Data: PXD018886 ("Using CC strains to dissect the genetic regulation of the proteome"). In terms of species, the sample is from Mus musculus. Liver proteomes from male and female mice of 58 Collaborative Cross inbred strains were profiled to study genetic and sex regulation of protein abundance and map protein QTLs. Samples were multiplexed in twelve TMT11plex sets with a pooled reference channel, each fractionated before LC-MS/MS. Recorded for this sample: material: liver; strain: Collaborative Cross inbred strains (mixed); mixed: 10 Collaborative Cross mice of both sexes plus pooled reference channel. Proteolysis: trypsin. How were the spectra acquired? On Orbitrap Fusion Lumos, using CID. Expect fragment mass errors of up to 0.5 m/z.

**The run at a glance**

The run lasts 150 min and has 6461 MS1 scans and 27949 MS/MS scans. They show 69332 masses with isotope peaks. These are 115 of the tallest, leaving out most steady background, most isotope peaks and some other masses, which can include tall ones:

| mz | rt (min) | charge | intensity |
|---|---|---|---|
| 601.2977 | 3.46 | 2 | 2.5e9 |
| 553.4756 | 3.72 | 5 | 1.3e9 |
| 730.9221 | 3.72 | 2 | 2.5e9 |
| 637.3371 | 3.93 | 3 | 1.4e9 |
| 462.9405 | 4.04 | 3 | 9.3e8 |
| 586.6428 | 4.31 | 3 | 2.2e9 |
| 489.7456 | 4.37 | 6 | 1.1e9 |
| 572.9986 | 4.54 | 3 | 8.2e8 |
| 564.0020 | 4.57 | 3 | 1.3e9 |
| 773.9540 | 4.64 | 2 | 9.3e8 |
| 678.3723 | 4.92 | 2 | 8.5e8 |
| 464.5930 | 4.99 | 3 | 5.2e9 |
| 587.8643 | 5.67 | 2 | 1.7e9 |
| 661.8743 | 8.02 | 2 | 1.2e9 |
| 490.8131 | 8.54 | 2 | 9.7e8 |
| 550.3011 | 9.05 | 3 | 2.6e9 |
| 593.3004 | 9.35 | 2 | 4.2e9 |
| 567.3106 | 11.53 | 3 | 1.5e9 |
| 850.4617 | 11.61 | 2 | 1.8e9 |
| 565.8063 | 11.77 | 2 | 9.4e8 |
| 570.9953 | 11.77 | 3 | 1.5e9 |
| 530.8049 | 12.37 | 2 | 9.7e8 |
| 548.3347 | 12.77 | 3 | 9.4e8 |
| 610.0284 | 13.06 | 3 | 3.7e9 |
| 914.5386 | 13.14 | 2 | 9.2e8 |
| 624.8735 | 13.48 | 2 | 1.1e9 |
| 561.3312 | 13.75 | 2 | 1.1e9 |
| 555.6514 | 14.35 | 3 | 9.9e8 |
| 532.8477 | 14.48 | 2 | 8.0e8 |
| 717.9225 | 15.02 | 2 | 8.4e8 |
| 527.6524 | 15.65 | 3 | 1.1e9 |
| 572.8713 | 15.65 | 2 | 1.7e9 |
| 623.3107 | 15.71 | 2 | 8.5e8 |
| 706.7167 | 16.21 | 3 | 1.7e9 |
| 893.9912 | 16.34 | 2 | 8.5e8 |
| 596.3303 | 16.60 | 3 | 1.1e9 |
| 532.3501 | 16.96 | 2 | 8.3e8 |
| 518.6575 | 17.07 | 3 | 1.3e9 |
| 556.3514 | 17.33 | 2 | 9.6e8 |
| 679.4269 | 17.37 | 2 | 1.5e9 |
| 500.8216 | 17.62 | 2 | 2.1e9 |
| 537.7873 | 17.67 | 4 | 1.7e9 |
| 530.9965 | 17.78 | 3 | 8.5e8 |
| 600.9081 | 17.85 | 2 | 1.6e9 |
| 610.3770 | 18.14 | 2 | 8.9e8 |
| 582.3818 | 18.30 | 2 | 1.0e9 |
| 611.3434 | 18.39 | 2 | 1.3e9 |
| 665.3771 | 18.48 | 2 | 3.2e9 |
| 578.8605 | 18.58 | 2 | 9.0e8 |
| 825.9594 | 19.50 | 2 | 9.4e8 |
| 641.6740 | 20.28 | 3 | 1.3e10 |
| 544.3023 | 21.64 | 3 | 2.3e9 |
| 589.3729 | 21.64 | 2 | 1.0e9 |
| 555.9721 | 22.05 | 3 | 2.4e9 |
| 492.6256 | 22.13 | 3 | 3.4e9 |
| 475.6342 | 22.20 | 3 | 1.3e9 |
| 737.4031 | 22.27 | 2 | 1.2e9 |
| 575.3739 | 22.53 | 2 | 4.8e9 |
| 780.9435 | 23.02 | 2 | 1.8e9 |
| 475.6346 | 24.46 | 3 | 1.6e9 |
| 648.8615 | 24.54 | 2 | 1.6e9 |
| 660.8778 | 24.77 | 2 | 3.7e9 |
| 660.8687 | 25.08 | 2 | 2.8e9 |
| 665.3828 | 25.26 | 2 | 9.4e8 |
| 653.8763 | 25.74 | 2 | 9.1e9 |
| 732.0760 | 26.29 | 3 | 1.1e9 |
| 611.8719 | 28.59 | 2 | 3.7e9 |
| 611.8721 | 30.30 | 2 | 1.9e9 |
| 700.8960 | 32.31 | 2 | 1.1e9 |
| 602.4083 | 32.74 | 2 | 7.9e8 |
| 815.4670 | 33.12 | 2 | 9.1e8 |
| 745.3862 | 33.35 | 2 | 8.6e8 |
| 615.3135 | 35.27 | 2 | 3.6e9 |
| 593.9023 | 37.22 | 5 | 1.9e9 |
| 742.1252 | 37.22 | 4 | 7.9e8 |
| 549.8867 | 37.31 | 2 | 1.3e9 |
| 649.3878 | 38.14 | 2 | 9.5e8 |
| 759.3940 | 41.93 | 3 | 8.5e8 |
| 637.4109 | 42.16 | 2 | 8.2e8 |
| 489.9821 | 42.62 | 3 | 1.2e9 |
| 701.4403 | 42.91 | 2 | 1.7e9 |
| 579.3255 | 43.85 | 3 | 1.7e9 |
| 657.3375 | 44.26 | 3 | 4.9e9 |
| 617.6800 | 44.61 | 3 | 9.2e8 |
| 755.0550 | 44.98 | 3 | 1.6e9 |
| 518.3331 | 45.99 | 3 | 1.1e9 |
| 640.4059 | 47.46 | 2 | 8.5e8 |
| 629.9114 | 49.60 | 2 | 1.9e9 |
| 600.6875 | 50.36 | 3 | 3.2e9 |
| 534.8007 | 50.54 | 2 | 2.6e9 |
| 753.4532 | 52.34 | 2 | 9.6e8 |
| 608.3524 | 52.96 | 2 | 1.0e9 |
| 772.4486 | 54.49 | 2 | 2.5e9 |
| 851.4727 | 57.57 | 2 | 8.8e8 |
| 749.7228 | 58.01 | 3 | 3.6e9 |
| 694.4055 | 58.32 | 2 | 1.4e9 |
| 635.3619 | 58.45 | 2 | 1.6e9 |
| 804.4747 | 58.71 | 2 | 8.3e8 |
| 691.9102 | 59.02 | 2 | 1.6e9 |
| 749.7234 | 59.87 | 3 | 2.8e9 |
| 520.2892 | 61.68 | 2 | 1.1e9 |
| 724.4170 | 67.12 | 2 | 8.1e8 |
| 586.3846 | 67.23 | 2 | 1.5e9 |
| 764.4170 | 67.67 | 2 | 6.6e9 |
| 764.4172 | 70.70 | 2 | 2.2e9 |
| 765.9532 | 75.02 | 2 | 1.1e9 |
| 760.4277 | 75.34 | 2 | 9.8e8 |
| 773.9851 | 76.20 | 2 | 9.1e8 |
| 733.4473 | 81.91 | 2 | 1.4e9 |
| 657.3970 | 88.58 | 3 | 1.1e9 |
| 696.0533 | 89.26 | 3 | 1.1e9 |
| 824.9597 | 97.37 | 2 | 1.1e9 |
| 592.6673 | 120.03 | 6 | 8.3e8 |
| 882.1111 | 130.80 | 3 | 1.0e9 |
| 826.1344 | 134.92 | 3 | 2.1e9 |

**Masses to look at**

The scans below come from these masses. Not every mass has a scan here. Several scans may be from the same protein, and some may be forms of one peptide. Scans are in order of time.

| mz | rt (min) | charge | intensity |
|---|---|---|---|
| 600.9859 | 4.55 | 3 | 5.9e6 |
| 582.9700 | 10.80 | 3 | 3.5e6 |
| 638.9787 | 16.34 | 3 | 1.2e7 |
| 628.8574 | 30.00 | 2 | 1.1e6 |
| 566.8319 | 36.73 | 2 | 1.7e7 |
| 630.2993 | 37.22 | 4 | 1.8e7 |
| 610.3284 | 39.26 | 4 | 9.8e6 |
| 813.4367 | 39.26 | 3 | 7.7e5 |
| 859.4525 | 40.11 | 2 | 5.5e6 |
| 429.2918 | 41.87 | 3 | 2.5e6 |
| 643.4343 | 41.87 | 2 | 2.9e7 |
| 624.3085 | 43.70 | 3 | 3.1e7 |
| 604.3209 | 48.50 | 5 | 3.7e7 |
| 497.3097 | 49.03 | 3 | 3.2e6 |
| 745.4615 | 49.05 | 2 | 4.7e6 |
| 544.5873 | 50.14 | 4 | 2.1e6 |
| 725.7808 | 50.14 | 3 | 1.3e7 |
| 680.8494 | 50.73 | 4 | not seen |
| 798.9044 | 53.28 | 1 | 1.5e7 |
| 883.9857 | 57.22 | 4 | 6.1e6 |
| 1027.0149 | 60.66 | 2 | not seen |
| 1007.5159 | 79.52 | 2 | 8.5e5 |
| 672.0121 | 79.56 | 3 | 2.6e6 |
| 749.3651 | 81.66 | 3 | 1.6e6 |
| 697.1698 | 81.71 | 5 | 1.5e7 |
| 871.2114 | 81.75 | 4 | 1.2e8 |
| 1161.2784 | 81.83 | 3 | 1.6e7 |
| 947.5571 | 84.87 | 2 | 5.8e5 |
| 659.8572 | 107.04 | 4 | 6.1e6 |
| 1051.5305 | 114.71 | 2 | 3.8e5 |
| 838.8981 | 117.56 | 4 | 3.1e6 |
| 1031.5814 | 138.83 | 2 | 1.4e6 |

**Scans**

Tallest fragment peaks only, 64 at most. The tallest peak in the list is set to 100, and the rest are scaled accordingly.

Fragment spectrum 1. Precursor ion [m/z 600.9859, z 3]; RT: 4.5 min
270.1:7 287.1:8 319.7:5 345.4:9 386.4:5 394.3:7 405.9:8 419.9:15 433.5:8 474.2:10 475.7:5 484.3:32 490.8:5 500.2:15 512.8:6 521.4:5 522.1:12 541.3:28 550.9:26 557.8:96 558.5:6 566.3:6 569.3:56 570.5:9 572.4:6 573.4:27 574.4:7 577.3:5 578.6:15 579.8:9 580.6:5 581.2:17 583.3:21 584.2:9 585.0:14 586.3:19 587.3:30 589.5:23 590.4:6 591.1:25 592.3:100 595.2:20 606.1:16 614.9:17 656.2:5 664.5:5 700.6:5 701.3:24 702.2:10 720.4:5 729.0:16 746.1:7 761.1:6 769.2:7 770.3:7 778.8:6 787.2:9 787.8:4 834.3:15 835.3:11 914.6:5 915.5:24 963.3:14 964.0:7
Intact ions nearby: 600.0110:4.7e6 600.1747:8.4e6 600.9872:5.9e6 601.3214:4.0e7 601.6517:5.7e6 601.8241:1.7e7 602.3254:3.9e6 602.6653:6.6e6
Fragment annotation:
  484.3 b6++
  541.3 b7++
  573.4 y5 or b3
  550.9 y9++
  701.3 b4
  595.2 precursor-H2O+++
  614.9 y10++ or b8++
  729.0 b10++
  419.9 b5++
  834.3 y7
  963.3 y8
  474.2 y4
  702.2 b4 isotope
  345.4 y3
  720.4 y6
  664.5 b9++
Rank 1: (tmt)-TLEQHENFVEVAR [confident]

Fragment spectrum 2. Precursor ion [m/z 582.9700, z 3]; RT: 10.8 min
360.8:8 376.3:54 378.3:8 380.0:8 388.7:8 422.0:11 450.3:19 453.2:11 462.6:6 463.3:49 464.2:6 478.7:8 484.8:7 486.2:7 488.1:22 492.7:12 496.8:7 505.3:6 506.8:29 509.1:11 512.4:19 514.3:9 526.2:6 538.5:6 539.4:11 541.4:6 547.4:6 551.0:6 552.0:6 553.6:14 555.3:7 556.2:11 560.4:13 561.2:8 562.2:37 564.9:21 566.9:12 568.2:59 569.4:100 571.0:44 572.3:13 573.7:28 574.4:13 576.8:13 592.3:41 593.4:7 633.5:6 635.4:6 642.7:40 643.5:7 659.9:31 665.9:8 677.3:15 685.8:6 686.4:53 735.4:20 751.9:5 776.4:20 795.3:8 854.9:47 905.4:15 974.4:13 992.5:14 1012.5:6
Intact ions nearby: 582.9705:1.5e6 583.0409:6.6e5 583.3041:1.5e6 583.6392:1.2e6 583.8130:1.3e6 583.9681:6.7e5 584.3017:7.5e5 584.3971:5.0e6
Fragment annotation:
  569.4 b8-H2O++
  376.3 y1
  686.4 b10++
  463.3 y2
  571.0 y8++
  592.3 y3
  642.7 b9++
  776.4 b5
  677.3 b4
  905.4 b6
  992.5 b7
  453.2 b6++
  422.0 y5++
  378.3 y4++
  388.7 b5++
  593.4 y3 isotope
  496.8 b7++
  486.2 y6++
  464.2 y2 isotope
Rank 1: (tmt)-NDFAVESYESK(tmt) [confident]

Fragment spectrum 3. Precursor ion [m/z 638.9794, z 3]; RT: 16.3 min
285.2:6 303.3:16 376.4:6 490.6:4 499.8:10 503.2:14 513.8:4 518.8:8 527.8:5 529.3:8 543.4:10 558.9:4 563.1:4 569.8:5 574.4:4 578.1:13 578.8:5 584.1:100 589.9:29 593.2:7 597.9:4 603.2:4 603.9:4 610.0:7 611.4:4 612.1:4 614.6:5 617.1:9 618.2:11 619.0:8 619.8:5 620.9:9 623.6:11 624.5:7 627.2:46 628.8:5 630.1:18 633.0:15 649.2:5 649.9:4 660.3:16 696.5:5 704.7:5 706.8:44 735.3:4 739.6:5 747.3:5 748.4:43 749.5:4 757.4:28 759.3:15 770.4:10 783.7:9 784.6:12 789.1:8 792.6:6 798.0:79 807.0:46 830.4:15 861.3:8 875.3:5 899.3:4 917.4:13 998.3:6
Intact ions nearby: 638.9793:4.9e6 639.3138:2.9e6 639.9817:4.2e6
Fragment annotation:
  584.1 b14+++
  798.0 b13-H2O++
  807.0 b13++
  706.8 b11++
  748.4 b12-H2O++
  757.4 b12++
  660.3 b4
  633.0 precursor-H2O+++
  759.3 b5
  830.4 b6
  503.2 y4
  917.4 b7
  618.2 y5
  499.8 y8++
  543.4 y9++
  861.3 y7
  529.3 b3
  998.3 y8
  527.8 b8++
  578.8 y10++
  747.3 y6
Rank 1: (tmt)-AEVMVASHNEDTVHF [confident]

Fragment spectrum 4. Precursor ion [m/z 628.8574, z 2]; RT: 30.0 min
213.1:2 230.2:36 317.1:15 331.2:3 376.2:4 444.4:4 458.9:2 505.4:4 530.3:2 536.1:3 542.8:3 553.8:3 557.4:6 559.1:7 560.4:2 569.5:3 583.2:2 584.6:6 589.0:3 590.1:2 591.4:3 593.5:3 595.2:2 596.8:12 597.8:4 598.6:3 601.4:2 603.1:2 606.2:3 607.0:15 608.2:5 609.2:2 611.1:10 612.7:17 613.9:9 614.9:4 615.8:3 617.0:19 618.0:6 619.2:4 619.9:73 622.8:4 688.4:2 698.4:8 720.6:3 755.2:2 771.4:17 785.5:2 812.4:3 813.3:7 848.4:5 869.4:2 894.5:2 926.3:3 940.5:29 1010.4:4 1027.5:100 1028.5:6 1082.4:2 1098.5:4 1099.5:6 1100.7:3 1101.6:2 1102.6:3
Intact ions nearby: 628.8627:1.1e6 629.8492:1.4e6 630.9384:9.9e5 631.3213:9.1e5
Fragment annotation:
  1027.5 b8
  619.9 precursor-H2O++
  230.2 y2
  940.5 b7
  317.1 y3
  698.4 b4
  559.1 y6
  1028.5 b8 isotope
  1010.4 b8-NH3
  812.4 b5
  869.4 b6
Rank 1: (tmt)-LLLENGASPN [probable]

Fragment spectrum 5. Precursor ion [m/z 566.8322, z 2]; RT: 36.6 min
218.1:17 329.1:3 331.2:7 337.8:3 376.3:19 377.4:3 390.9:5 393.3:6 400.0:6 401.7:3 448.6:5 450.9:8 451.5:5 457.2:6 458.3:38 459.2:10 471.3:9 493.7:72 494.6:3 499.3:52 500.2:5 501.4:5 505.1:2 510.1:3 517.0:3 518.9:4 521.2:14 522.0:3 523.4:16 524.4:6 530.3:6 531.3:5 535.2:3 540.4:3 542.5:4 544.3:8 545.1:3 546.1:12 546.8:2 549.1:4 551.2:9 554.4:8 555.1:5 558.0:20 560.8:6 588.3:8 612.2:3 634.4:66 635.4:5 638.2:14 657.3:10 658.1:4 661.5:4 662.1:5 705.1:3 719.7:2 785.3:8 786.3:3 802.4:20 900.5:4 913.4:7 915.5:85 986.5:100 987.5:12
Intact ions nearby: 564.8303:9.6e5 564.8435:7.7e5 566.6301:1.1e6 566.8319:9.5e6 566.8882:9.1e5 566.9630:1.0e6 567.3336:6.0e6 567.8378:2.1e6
Fragment annotation:
  986.5 b7
  915.5 b6
  634.4 b3
  499.3 y5
  558.0 precursor-H2O++
  802.4 b5
  218.1 y2
  521.2 b2
  987.5 b7 isotope
  785.3 b5-NH3
  331.2 y3
  500.2 y5 isotope
  635.4 b3 isotope
  786.3 b5-NH3 isotope
  522.0 b2 isotope
Rank 1: (tmt)-YQIPALAQ [confident]

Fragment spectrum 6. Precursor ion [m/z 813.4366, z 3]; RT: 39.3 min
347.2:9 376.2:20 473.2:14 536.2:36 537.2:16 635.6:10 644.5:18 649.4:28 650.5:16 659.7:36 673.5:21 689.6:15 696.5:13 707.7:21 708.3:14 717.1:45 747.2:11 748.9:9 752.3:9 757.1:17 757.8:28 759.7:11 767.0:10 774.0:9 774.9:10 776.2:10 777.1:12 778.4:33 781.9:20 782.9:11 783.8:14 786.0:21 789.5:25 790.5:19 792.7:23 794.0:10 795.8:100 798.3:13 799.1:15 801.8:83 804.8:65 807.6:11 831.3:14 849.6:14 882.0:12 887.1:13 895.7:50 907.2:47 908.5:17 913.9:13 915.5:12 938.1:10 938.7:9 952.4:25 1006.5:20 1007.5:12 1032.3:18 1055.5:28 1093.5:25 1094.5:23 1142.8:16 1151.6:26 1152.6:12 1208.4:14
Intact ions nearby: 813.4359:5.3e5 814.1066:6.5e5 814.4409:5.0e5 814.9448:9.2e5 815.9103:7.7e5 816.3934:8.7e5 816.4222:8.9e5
Fragment annotation:
  895.7 b14++
  907.2 y5
  717.1 b11++
  536.2 y2
  778.4 y4
  649.4 y3
  1151.6 b8
  1093.5 y7
  952.4 b15++
  673.5 b10++
  1006.5 y6
  376.2 y1
  644.5 y9++
  537.2 y2 isotope
  473.2 b2
  1152.6 b8 isotope
  1007.5 y6 isotope
Rank 1: (tmt)-GWHTIIVDGHSVEELC(cam)K(tmt) [confident]

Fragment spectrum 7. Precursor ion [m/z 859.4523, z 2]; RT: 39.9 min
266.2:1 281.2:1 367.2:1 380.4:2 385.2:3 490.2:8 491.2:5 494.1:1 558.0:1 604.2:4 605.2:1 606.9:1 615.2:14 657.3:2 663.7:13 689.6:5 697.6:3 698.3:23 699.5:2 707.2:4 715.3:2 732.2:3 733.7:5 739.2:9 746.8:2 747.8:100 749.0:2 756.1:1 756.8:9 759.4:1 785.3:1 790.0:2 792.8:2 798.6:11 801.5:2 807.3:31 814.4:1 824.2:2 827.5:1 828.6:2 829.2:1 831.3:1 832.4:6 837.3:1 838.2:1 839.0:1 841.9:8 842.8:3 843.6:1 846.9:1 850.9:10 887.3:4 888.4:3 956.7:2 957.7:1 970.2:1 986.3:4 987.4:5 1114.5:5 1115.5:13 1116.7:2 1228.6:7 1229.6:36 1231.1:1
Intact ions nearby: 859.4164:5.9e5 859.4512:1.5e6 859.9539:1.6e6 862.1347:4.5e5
Fragment annotation:
  490.2 y5
  1228.6 b8
  1114.5 b7
  604.2 y6
  887.3 b5
  986.3 b6
  732.2 y7
  605.2 y6 isotope
Rank 1: (tmt)-WLQTEVQNPSVTS [probable]

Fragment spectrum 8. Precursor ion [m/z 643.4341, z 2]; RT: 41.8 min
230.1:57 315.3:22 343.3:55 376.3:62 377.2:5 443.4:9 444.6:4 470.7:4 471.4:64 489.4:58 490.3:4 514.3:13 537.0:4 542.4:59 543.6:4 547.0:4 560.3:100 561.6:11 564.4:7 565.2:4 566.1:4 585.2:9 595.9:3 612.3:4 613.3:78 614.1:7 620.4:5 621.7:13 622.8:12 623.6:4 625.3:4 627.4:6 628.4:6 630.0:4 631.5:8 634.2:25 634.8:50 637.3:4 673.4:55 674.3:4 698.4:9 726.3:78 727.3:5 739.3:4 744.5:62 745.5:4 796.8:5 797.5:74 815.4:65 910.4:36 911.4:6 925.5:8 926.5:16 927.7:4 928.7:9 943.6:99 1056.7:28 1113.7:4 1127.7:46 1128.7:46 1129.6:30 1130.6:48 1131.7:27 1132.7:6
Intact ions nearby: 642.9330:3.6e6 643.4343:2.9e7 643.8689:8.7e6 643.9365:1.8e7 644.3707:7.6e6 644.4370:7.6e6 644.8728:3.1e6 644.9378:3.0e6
Fragment annotation:
  560.3 y3
  943.6 y7
  613.3 b4
  726.3 b5
  797.5 b6
  815.4 y6
  471.4 b2 or y2-H2O
  376.3 y1
  744.5 y5
  542.4 b3
  489.4 y2
  673.4 y4
  343.3 b1
  910.4 b7
  634.2 precursor-H2O++
  315.3 a1
  926.5 y7-NH3
  514.3 a3
  698.4 a5
  443.4 a2
  925.5 y7-H2O
  614.1 b4 isotope
  911.4 b7 isotope
  727.3 b5 isotope
  377.2 y1 isotope
  674.3 y4 isotope
  927.7 y7-NH3 isotope
  490.3 y2 isotope
  745.5 y5 isotope
Rank 1: (tmt)-LQAAIALK(tmt) [confident]

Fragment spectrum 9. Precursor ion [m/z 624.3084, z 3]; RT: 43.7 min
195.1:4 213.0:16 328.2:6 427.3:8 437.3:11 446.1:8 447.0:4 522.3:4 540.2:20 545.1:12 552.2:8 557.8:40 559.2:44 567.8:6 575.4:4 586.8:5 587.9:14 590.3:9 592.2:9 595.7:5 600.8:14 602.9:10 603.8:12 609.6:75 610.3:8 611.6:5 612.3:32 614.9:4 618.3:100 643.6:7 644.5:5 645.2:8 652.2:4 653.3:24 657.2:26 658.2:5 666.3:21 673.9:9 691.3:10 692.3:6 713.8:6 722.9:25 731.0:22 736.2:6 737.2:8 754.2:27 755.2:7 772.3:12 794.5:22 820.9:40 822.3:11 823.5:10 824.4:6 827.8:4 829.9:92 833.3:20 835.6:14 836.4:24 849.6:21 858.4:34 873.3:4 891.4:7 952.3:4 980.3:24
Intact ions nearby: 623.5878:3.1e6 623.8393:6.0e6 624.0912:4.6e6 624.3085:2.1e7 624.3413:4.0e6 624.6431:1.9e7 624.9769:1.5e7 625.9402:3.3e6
Fragment annotation:
  618.3 precursor-H2O+++
  829.9 b12++
  609.6 b8++
  559.2 b7++
  820.9 b12-H2O++
  858.4 b13++
  754.2 y7
  657.2 b9-H2O++
  722.9 b10++
  980.3 b6
  653.3 y6
  666.3 b9++
  849.6 b13-H2O++
  540.2 y5
  213.0 y2
  600.8 b8-H2O++
  772.3 b11++
  437.3 y8-H2O++
  590.3 b3
  737.2 b4
  446.1 y8++
  427.3 y4
  891.4 y8
  755.2 y7 isotope
  328.2 y3
  713.8 b10-H2O++
  567.8 y10++
  522.3 y5-H2O
  195.1 y2-H2O
Rank 1: (tmt)-C(cam)EAFGWHTIIVDGH [confident]

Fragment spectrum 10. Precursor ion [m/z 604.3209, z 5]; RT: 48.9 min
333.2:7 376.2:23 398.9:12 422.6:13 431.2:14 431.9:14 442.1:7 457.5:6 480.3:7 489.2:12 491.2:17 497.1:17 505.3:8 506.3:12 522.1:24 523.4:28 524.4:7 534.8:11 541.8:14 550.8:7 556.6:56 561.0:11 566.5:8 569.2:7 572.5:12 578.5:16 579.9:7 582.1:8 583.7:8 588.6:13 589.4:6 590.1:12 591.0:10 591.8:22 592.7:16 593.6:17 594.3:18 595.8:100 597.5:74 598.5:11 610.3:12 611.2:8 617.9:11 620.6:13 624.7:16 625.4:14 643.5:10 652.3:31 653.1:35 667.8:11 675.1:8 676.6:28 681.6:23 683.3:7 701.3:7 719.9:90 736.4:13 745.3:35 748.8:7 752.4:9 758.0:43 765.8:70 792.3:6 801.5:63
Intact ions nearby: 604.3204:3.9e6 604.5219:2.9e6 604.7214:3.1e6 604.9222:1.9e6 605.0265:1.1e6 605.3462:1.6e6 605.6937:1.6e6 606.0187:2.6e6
Fragment annotation:
  595.8 b6++
  719.9 b14+++
  765.8 b9++
  556.6 b10+++
  758.0 b15+++
  745.3 y10++ or y16+++
  652.3 b7++
  676.6 y9++
  523.4 y2
  522.1 b5++
  376.2 y1
  610.3 y3
  505.3 y2-H2O
  524.4 y2 isotope
  457.5 b4++
Rank 1: (tmt)-K(tmt)TPQEFNPEHFLDDNHSFK(tmt) [confident]

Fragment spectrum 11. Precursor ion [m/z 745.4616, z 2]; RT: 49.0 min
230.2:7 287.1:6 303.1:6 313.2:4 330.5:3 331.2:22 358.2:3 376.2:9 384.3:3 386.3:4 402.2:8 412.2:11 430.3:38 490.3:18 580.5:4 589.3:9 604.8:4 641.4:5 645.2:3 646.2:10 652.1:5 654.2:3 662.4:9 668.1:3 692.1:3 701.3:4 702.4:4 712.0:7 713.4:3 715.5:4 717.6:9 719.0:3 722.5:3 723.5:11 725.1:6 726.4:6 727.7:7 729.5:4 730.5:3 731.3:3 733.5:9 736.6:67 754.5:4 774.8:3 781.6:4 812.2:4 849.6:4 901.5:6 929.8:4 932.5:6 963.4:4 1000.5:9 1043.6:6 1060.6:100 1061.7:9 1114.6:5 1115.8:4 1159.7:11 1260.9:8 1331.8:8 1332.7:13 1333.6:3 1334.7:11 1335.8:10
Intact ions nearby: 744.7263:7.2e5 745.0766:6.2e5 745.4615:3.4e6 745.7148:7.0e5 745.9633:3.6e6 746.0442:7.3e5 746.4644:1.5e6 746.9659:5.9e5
Fragment annotation:
  1060.6 y7
  736.6 precursor-H2O++
  430.3 b2
  331.2 b1
  490.3 y2
  1159.7 y8
  412.2 b2-H2O
  589.3 y3
  376.2 y1
  1000.5 b7
  1061.7 y7 isotope
  402.2 a2
  1043.6 y7-NH3
  901.5 b6
  641.4 b4
  1114.6 b8
  754.5 b5
  849.6 y5
  580.5 y8++
  358.2 y1-H2O
Rank 1: (tmt)-TVPNIFVNK(tmt) [confident]

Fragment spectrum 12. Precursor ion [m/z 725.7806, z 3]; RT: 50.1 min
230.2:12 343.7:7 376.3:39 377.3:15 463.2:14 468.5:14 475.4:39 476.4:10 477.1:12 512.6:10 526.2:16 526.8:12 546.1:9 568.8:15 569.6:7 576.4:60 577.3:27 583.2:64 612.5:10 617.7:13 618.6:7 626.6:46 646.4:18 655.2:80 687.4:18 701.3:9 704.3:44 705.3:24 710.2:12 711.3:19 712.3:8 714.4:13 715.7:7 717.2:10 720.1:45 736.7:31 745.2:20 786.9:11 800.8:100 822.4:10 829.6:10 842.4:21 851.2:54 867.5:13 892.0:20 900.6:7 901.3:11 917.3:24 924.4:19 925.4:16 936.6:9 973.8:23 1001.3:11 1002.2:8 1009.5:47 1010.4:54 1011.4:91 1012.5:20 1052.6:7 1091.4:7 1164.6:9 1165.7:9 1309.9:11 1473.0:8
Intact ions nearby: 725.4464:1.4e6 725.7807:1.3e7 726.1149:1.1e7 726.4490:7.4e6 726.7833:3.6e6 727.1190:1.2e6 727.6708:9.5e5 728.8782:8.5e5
Fragment annotation:
  800.8 b13++
  1011.4 y7
  655.2 b11++
  583.2 b9++
  576.4 y3
  851.2 b14++
  626.6 b10++
  720.1 precursor-H2O+++
  704.3 y4
  376.3 y1
  475.4 y2
  736.7 b12++
  577.3 y3 isotope
  917.3 y15++
  705.3 y4 isotope
  1012.5 y7 isotope
  924.4 y6
  687.4 y4-NH3
  526.2 b8++
  867.5 y5
  477.1 b7++
  822.4 b6-NH3
  612.5 y9++
  476.4 y2 isotope
  1164.6 b9
  343.7 y4-H2O++
  900.6 b15++
Rank 1: (tmt)-LGSRPVIVLSGYQTVK(tmt) [confident]

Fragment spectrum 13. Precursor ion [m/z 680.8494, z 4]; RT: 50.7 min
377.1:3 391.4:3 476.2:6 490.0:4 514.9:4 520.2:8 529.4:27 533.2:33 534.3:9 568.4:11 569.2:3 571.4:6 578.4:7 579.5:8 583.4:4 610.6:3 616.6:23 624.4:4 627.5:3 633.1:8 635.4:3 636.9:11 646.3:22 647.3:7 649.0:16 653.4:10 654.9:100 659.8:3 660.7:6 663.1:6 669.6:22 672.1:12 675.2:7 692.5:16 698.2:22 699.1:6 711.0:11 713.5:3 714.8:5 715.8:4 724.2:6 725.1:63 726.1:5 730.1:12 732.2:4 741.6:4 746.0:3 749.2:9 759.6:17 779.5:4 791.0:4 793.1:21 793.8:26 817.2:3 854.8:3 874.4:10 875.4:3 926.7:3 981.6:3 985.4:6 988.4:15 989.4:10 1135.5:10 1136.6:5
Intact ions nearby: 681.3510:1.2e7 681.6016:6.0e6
Fragment annotation:
  654.9 b15+++
  725.1 b11++
  533.2 y5
  529.4 b12+++
  793.8 b12++
  616.6 b14+++
  646.3 y6
  698.2 b4
  692.5 b16+++
  988.4 y9
  730.1 b17+++
  568.4 y10++
  636.9 y11++
  874.4 y8
  989.4 y9 isotope
  1135.5 y10
  534.3 y5 isotope
  749.2 b18+++
  579.5 y15+++
  647.3 y6 isotope
  476.2 y4
  699.1 b4 isotope
  985.4 b7
  1136.6 y10 isotope
  583.4 b3
  875.4 y8 isotope
  981.6 b15++
Rank 1: (tmt)-HSEDTADRPPLHFNDLLGFGPR [confident]

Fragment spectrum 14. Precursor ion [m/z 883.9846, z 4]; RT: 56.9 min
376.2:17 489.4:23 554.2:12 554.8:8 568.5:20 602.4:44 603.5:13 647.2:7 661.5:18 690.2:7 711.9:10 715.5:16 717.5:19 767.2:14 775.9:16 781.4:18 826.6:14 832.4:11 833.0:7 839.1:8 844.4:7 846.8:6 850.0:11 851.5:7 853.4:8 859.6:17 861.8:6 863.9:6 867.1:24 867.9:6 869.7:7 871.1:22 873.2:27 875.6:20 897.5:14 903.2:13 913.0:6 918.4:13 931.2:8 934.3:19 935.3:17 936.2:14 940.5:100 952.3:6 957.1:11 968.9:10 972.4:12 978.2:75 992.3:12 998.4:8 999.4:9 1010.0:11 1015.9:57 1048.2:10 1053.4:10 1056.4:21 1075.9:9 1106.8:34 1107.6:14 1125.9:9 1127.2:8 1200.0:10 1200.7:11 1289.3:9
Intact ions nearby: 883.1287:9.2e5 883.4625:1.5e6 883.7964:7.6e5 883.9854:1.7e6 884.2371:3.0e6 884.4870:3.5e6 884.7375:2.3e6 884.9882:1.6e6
Fragment annotation:
  940.5 b20+++ or y6-NH3
  978.2 b21+++
  1015.9 b22+++
  602.4 y3
  1106.8 y15++
  489.4 y2
  871.1 y11++
  1056.4 y14++
  568.5 b8++
  781.4 b5
  661.5 b9++
  376.2 y1
  775.9 b11++
  715.5 y4
  826.6 b17+++ or y5-NH3
  918.4 y19+++
  603.5 y3 isotope
  992.3 y13++
  832.4 b12++
  711.9 b10++
  1200.0 y16++
  998.4 b7
Rank 1: (tmt)-GHIEDC(cam)GHWTQIEK(tmt)PTEVNQILIK(tmt) [confident]

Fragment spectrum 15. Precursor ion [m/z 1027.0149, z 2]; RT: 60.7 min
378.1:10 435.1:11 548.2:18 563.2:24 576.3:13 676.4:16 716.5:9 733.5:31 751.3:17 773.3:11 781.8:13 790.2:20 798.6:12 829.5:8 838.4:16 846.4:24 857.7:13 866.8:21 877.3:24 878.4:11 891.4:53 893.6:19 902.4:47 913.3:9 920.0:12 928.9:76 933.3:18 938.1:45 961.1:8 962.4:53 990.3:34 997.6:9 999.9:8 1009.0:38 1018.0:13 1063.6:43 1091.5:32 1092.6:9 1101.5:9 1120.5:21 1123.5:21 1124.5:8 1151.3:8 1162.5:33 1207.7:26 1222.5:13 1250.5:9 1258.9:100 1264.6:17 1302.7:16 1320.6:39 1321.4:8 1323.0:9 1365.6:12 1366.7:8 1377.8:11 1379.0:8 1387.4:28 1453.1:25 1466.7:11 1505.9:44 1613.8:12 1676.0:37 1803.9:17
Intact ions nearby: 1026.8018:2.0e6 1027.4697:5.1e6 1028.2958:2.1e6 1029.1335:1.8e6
Fragment annotation:
  962.4 b7
  891.4 b6
  1505.9 b13
  1063.6 b8
  1320.6 b11
  1676.0 b15
  990.3 y11
  1162.5 y13
  1091.5 y12
  733.5 y8
  1207.7 b10
  846.4 y9
  1120.5 b9
  548.2 y6
  933.3 y10
  1803.9 b17
  1302.7 b11-H2O
  676.4 y7
  1018.0 precursor-H2O++
  576.3 b3
  1377.8 b12
  378.1 y4
  1092.6 y12 isotope
  1379.0 b12 isotope
  829.5 y9-NH3
Rank 1: (tmt)-QAFTDVATGSLGQGLGAAC(cam) [confident]

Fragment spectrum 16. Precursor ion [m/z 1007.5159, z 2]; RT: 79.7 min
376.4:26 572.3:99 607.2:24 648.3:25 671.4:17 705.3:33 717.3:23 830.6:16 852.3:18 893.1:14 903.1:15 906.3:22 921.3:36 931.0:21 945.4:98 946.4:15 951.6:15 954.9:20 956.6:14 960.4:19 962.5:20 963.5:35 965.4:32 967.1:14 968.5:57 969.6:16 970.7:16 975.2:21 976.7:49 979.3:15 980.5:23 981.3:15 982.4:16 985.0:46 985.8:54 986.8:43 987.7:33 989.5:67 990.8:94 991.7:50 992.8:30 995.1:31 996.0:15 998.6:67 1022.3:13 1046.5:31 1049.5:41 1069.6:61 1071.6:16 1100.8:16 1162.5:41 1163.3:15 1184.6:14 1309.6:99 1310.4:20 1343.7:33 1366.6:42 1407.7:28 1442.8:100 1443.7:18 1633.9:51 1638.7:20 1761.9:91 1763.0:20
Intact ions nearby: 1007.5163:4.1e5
Fragment annotation:
  1309.6 b9
  1761.9 b14
  998.6 precursor-H2O++
  1633.9 b13
  1366.6 b10
  1049.5 b7
  1162.5 b8
  921.3 b6
  705.3 y7
  965.4 y9
  1407.7 y13
  648.3 y6
  607.2 b3
  1310.4 b9 isotope
  1763.0 b14 isotope
  852.3 y8
  1163.3 b8 isotope
Rank 1: (tmt)-FDDNSIQLFGPGIQPH [confident]

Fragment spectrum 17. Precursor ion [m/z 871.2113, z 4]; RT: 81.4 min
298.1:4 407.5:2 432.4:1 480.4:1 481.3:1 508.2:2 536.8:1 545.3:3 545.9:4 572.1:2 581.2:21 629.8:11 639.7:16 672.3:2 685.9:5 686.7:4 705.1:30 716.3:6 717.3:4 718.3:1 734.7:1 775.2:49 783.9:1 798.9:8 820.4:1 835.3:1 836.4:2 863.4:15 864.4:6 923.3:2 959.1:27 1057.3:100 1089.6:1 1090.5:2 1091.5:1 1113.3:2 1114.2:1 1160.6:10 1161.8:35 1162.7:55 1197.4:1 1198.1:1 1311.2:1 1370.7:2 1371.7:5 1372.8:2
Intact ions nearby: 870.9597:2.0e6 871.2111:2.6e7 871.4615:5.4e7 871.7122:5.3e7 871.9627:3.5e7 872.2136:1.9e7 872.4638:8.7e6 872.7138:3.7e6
Fragment annotation:
  1161.8 y19++
  705.1 y17+++
  581.2 b9++
  639.7 y15+++
  863.4 b6
  629.8 b10++
  1160.6 b9
  798.9 y20+++
  864.4 b6 isotope
  716.3 b5
  685.9 b11++
  545.3 b8++
  1370.7 b11
Rank 1: (tmt)-VTGTQFPEAPLPVPC(cam)NPNDVSHGYVTVK(tmt) [probable]

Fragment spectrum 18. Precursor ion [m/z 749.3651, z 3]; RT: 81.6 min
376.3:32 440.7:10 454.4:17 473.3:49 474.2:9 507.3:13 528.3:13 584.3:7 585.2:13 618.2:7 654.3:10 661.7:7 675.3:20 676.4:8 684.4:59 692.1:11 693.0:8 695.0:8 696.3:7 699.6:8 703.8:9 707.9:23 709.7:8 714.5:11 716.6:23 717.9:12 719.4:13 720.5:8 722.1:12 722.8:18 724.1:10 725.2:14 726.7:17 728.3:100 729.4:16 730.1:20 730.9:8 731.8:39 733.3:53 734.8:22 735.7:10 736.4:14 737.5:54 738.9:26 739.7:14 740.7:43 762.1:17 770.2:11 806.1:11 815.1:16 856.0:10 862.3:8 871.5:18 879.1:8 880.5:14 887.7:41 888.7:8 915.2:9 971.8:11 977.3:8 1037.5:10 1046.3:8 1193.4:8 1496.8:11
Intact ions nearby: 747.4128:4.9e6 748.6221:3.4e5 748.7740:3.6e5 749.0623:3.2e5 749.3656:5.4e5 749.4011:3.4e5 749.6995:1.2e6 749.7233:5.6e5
Fragment annotation:
  473.3 b2
  887.7 y15++
  738.9 y12++
  707.9 b10++
  871.5 b13++
  454.4 b6++
  815.1 b12++
  585.2 b8++
  806.1 b12-H2O++
  1046.3 b16++
  862.3 b13-H2O++
  618.2 y5
Rank 1: (tmt)-QDPLSHFNMDTLLM(ox)TTH [confident]

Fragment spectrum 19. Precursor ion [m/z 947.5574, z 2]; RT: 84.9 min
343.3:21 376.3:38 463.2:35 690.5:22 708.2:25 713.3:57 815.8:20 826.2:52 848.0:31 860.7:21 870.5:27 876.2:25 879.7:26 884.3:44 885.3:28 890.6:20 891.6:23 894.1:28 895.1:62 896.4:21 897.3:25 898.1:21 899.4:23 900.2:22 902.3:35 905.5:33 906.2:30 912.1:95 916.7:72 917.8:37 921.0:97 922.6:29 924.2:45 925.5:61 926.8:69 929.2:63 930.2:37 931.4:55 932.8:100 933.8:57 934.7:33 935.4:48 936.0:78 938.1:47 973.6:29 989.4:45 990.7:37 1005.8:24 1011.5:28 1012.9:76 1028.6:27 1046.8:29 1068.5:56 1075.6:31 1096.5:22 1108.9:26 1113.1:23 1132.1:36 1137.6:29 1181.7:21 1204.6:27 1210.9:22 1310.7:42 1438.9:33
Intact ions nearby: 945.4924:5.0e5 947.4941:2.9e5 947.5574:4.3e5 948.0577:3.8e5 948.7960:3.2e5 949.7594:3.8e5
Fragment annotation:
  713.3 b4
  1068.5 y7
  826.2 b5
  989.4 b6
  1310.7 y9
  376.3 y1
  463.2 y2
  1438.9 y10
  905.5 y6
  1204.6 b8
  690.5 y4
  1181.7 y8
  343.3 b1
Rank 1: (tmt)-IIQEIYSQVQSK(tmt) [confident]

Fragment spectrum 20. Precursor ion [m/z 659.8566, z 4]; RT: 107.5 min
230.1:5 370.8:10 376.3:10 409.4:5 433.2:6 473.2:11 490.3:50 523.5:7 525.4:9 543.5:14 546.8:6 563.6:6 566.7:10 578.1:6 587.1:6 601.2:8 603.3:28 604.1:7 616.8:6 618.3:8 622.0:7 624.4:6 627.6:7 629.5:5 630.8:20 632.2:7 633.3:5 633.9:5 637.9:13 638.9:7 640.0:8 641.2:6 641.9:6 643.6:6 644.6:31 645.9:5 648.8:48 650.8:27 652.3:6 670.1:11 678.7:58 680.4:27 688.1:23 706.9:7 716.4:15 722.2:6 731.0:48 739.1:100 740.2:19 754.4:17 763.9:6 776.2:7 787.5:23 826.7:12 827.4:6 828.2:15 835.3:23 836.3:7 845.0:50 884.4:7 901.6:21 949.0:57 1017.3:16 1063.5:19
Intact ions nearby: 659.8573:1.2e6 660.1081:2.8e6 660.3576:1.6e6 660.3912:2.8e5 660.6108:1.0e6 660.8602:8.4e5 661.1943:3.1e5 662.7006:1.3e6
Fragment annotation: no assignments
Rank 1: unidentified

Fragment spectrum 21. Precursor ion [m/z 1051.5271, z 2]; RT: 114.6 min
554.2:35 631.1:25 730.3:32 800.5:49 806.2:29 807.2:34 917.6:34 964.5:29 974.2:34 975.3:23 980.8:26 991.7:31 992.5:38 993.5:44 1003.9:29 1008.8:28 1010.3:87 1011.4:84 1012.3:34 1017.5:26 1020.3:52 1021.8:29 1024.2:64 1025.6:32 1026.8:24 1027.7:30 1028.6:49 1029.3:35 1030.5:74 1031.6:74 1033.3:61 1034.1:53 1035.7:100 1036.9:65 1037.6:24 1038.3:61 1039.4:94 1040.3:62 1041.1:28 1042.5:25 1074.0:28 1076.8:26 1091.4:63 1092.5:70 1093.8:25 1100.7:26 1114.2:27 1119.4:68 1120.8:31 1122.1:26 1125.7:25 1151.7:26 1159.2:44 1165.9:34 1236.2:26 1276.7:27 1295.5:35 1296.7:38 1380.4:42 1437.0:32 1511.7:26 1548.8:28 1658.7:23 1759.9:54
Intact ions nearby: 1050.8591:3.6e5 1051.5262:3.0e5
Fragment annotation:
  1010.3 y8
  1092.5 b7
  1759.9 y14
  800.5 y6
  993.5 b6
  1295.5 y10
  554.2 y4
  807.2 b5
  1548.8 b11
  1511.7 y12
  1042.5 precursor-H2O++
  1658.7 y13
Rank 1: (tmt)-ITFSQ(deam)WVPLMDESYR [probable]

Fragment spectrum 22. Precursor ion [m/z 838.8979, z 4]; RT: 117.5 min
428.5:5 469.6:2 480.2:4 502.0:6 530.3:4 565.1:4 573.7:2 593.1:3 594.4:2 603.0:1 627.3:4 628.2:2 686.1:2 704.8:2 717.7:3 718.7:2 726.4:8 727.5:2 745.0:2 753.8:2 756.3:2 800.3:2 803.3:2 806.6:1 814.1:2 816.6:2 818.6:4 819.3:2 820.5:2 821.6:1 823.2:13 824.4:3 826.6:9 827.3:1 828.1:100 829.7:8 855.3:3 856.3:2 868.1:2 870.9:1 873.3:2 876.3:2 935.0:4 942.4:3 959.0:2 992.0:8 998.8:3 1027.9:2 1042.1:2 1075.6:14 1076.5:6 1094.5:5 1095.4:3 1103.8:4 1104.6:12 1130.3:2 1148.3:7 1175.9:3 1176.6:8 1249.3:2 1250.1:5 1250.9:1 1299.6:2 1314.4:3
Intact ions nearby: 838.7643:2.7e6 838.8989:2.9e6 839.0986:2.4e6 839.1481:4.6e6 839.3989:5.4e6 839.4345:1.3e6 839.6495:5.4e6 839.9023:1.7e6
Fragment annotation:
  1075.6 y17++
  823.2 b13++
  726.4 b4
  1094.5 y8
  627.3 b3
  935.0 y14++
  480.2 b2
  530.3 b7++
  1095.4 y8 isotope
  1175.9 y20++
  573.7 b8++
  727.5 b4 isotope
  628.2 b3 isotope
Rank 1: (tmt)-LHFVEM(ox)GSGPALC(cam)LC(cam)HGFPESWFSWR [confident]

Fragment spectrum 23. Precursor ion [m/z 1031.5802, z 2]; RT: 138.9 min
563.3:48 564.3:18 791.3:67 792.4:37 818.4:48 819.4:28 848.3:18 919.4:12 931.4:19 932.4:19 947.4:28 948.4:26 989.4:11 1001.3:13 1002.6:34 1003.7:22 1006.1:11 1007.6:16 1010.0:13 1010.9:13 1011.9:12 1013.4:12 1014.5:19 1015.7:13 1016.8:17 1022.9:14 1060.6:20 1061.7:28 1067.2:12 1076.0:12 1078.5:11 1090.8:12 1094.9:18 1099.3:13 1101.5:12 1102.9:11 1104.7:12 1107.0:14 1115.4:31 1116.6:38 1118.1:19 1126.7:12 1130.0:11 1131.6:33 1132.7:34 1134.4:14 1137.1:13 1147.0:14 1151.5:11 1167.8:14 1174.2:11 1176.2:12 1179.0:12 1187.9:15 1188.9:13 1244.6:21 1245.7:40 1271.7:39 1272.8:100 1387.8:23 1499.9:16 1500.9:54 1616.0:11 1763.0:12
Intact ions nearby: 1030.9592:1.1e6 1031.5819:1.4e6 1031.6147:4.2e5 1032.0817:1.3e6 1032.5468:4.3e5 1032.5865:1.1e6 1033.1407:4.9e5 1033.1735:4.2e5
Fragment annotation:
  791.3 b5
  563.3 b3
  818.4 y8
  1271.7 y13
  792.4 b5 isotope
  1002.6 y10
  1131.6 b9
  1115.4 y11
  947.4 b7
  819.4 y8 isotope
  1003.7 y10 isotope
  1244.6 b10
  1060.6 b8
  931.4 y9
  564.3 b3 isotope
  848.3 b6
  1499.9 y15
  919.4 a7
Rank 1: (tmt)-AFDLDGVLALPSIAGAFR [probable]

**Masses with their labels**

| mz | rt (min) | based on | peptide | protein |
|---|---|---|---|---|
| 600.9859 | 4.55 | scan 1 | (tmt)-TLEQHENFVEVAR | Ank1 |
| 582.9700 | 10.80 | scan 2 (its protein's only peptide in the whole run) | (tmt)-NDFAVESYESK(tmt) | Niban1 (rests on one peptide) |
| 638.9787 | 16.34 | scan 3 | (tmt)-AEVMVASHNEDTVHF | Prodh |
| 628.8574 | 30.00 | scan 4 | (tmt)-LLLENGASPN | Ank1 |
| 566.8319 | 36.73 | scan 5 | (tmt)-YQIPALAQ | Ephx2 |
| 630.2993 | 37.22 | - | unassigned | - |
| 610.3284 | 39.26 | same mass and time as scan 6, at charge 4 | (tmt)-GWHTIIVDGHSVEELC(cam)K(tmt) | Tkt |
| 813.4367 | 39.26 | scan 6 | (tmt)-GWHTIIVDGHSVEELC(cam)K(tmt) | Tkt |
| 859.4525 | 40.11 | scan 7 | (tmt)-WLQTEVQNPSVTS | Ephx2 |
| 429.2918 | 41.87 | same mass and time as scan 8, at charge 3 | (tmt)-LQAAIALK(tmt) | Ephx2 |
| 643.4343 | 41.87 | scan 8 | (tmt)-LQAAIALK(tmt) | Ephx2 |
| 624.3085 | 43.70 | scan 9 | (tmt)-C(cam)EAFGWHTIIVDGH | Tkt |
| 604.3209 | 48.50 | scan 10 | (tmt)-K(tmt)TPQEFNPEHFLDDNHSFK(tmt) | Cyp2f2 |
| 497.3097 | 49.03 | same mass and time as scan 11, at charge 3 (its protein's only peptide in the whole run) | (tmt)-TVPNIFVNK(tmt) | Txnrd3 (rests on one peptide) |
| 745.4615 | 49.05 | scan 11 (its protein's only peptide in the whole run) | (tmt)-TVPNIFVNK(tmt) | Txnrd3 (rests on one peptide) |
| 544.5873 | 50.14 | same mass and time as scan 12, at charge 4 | (tmt)-LGSRPVIVLSGYQTVK(tmt) | Cyp2f2 |
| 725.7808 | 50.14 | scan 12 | (tmt)-LGSRPVIVLSGYQTVK(tmt) | Cyp2f2 |
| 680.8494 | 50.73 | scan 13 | (tmt)-HSEDTADRPPLHFNDLLGFGPR | Cyp2d22 |
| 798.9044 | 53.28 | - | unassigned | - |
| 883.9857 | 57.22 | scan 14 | (tmt)-GHIEDC(cam)GHWTQIEK(tmt)PTEVNQILIK(tmt) | Ephx2 |
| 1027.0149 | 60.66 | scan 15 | (tmt)-QAFTDVATGSLGQGLGAAC(cam) | Tkt |
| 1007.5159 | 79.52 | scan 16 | (tmt)-FDDNSIQLFGPGIQPH | Afdn |
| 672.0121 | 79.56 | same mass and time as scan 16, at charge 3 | (tmt)-FDDNSIQLFGPGIQPH | Afdn |
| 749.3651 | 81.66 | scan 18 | (tmt)-QDPLSHFNMDTLLM(ox)TTH | Cyp2f2 |
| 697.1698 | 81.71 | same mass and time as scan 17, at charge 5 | (tmt)-VTGTQFPEAPLPVPC(cam)NPNDVSHGYVTVK(tmt) | Ephx2 |
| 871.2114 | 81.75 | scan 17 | (tmt)-VTGTQFPEAPLPVPC(cam)NPNDVSHGYVTVK(tmt) | Ephx2 |
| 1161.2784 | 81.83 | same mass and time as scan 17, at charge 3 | (tmt)-VTGTQFPEAPLPVPC(cam)NPNDVSHGYVTVK(tmt) | Ephx2 |
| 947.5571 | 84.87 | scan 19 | (tmt)-IIQEIYSQVQSK(tmt) | Tkt |
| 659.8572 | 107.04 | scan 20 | unassigned | - |
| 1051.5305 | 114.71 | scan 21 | (tmt)-ITFSQ(deam)WVPLMDESYR | Ephx2 |
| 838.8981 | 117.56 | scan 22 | (tmt)-LHFVEM(ox)GSGPALC(cam)LC(cam)HGFPESWFSWR | Ephx2 |
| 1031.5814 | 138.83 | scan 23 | (tmt)-AFDLDGVLALPSIAGAFR | Ephx2 |

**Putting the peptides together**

- Scans 1 and 4: 2 peptides of Ankyrin-1 (Ank1, Q02357). These scans cover residues 484-493 and 1265-1277 of its 1862 residues.
- Scans 5, 7, 8, 14, 17, 21, 22 and 23: 8 peptides of Bifunctional epoxide hydrolase 2 (Ephx2, P34914). These scans cover residues 7-24, 58-72, 106-113, 216-243, 248-281 and 516-552 of its 554 residues.
- Scans 6, 9, 15 and 19: 4 peptides of Transketolase (Tkt, P40142). These scans cover residues 115-133, 206-226 and 270-281 of its 623 residues.
- Scans 10, 12 and 18: 3 peptides of Cytochrome P450 2F2 (Cyp2f2, P33267). These scans cover residues 70-85, 277-293 and 403-421 of its 491 residues.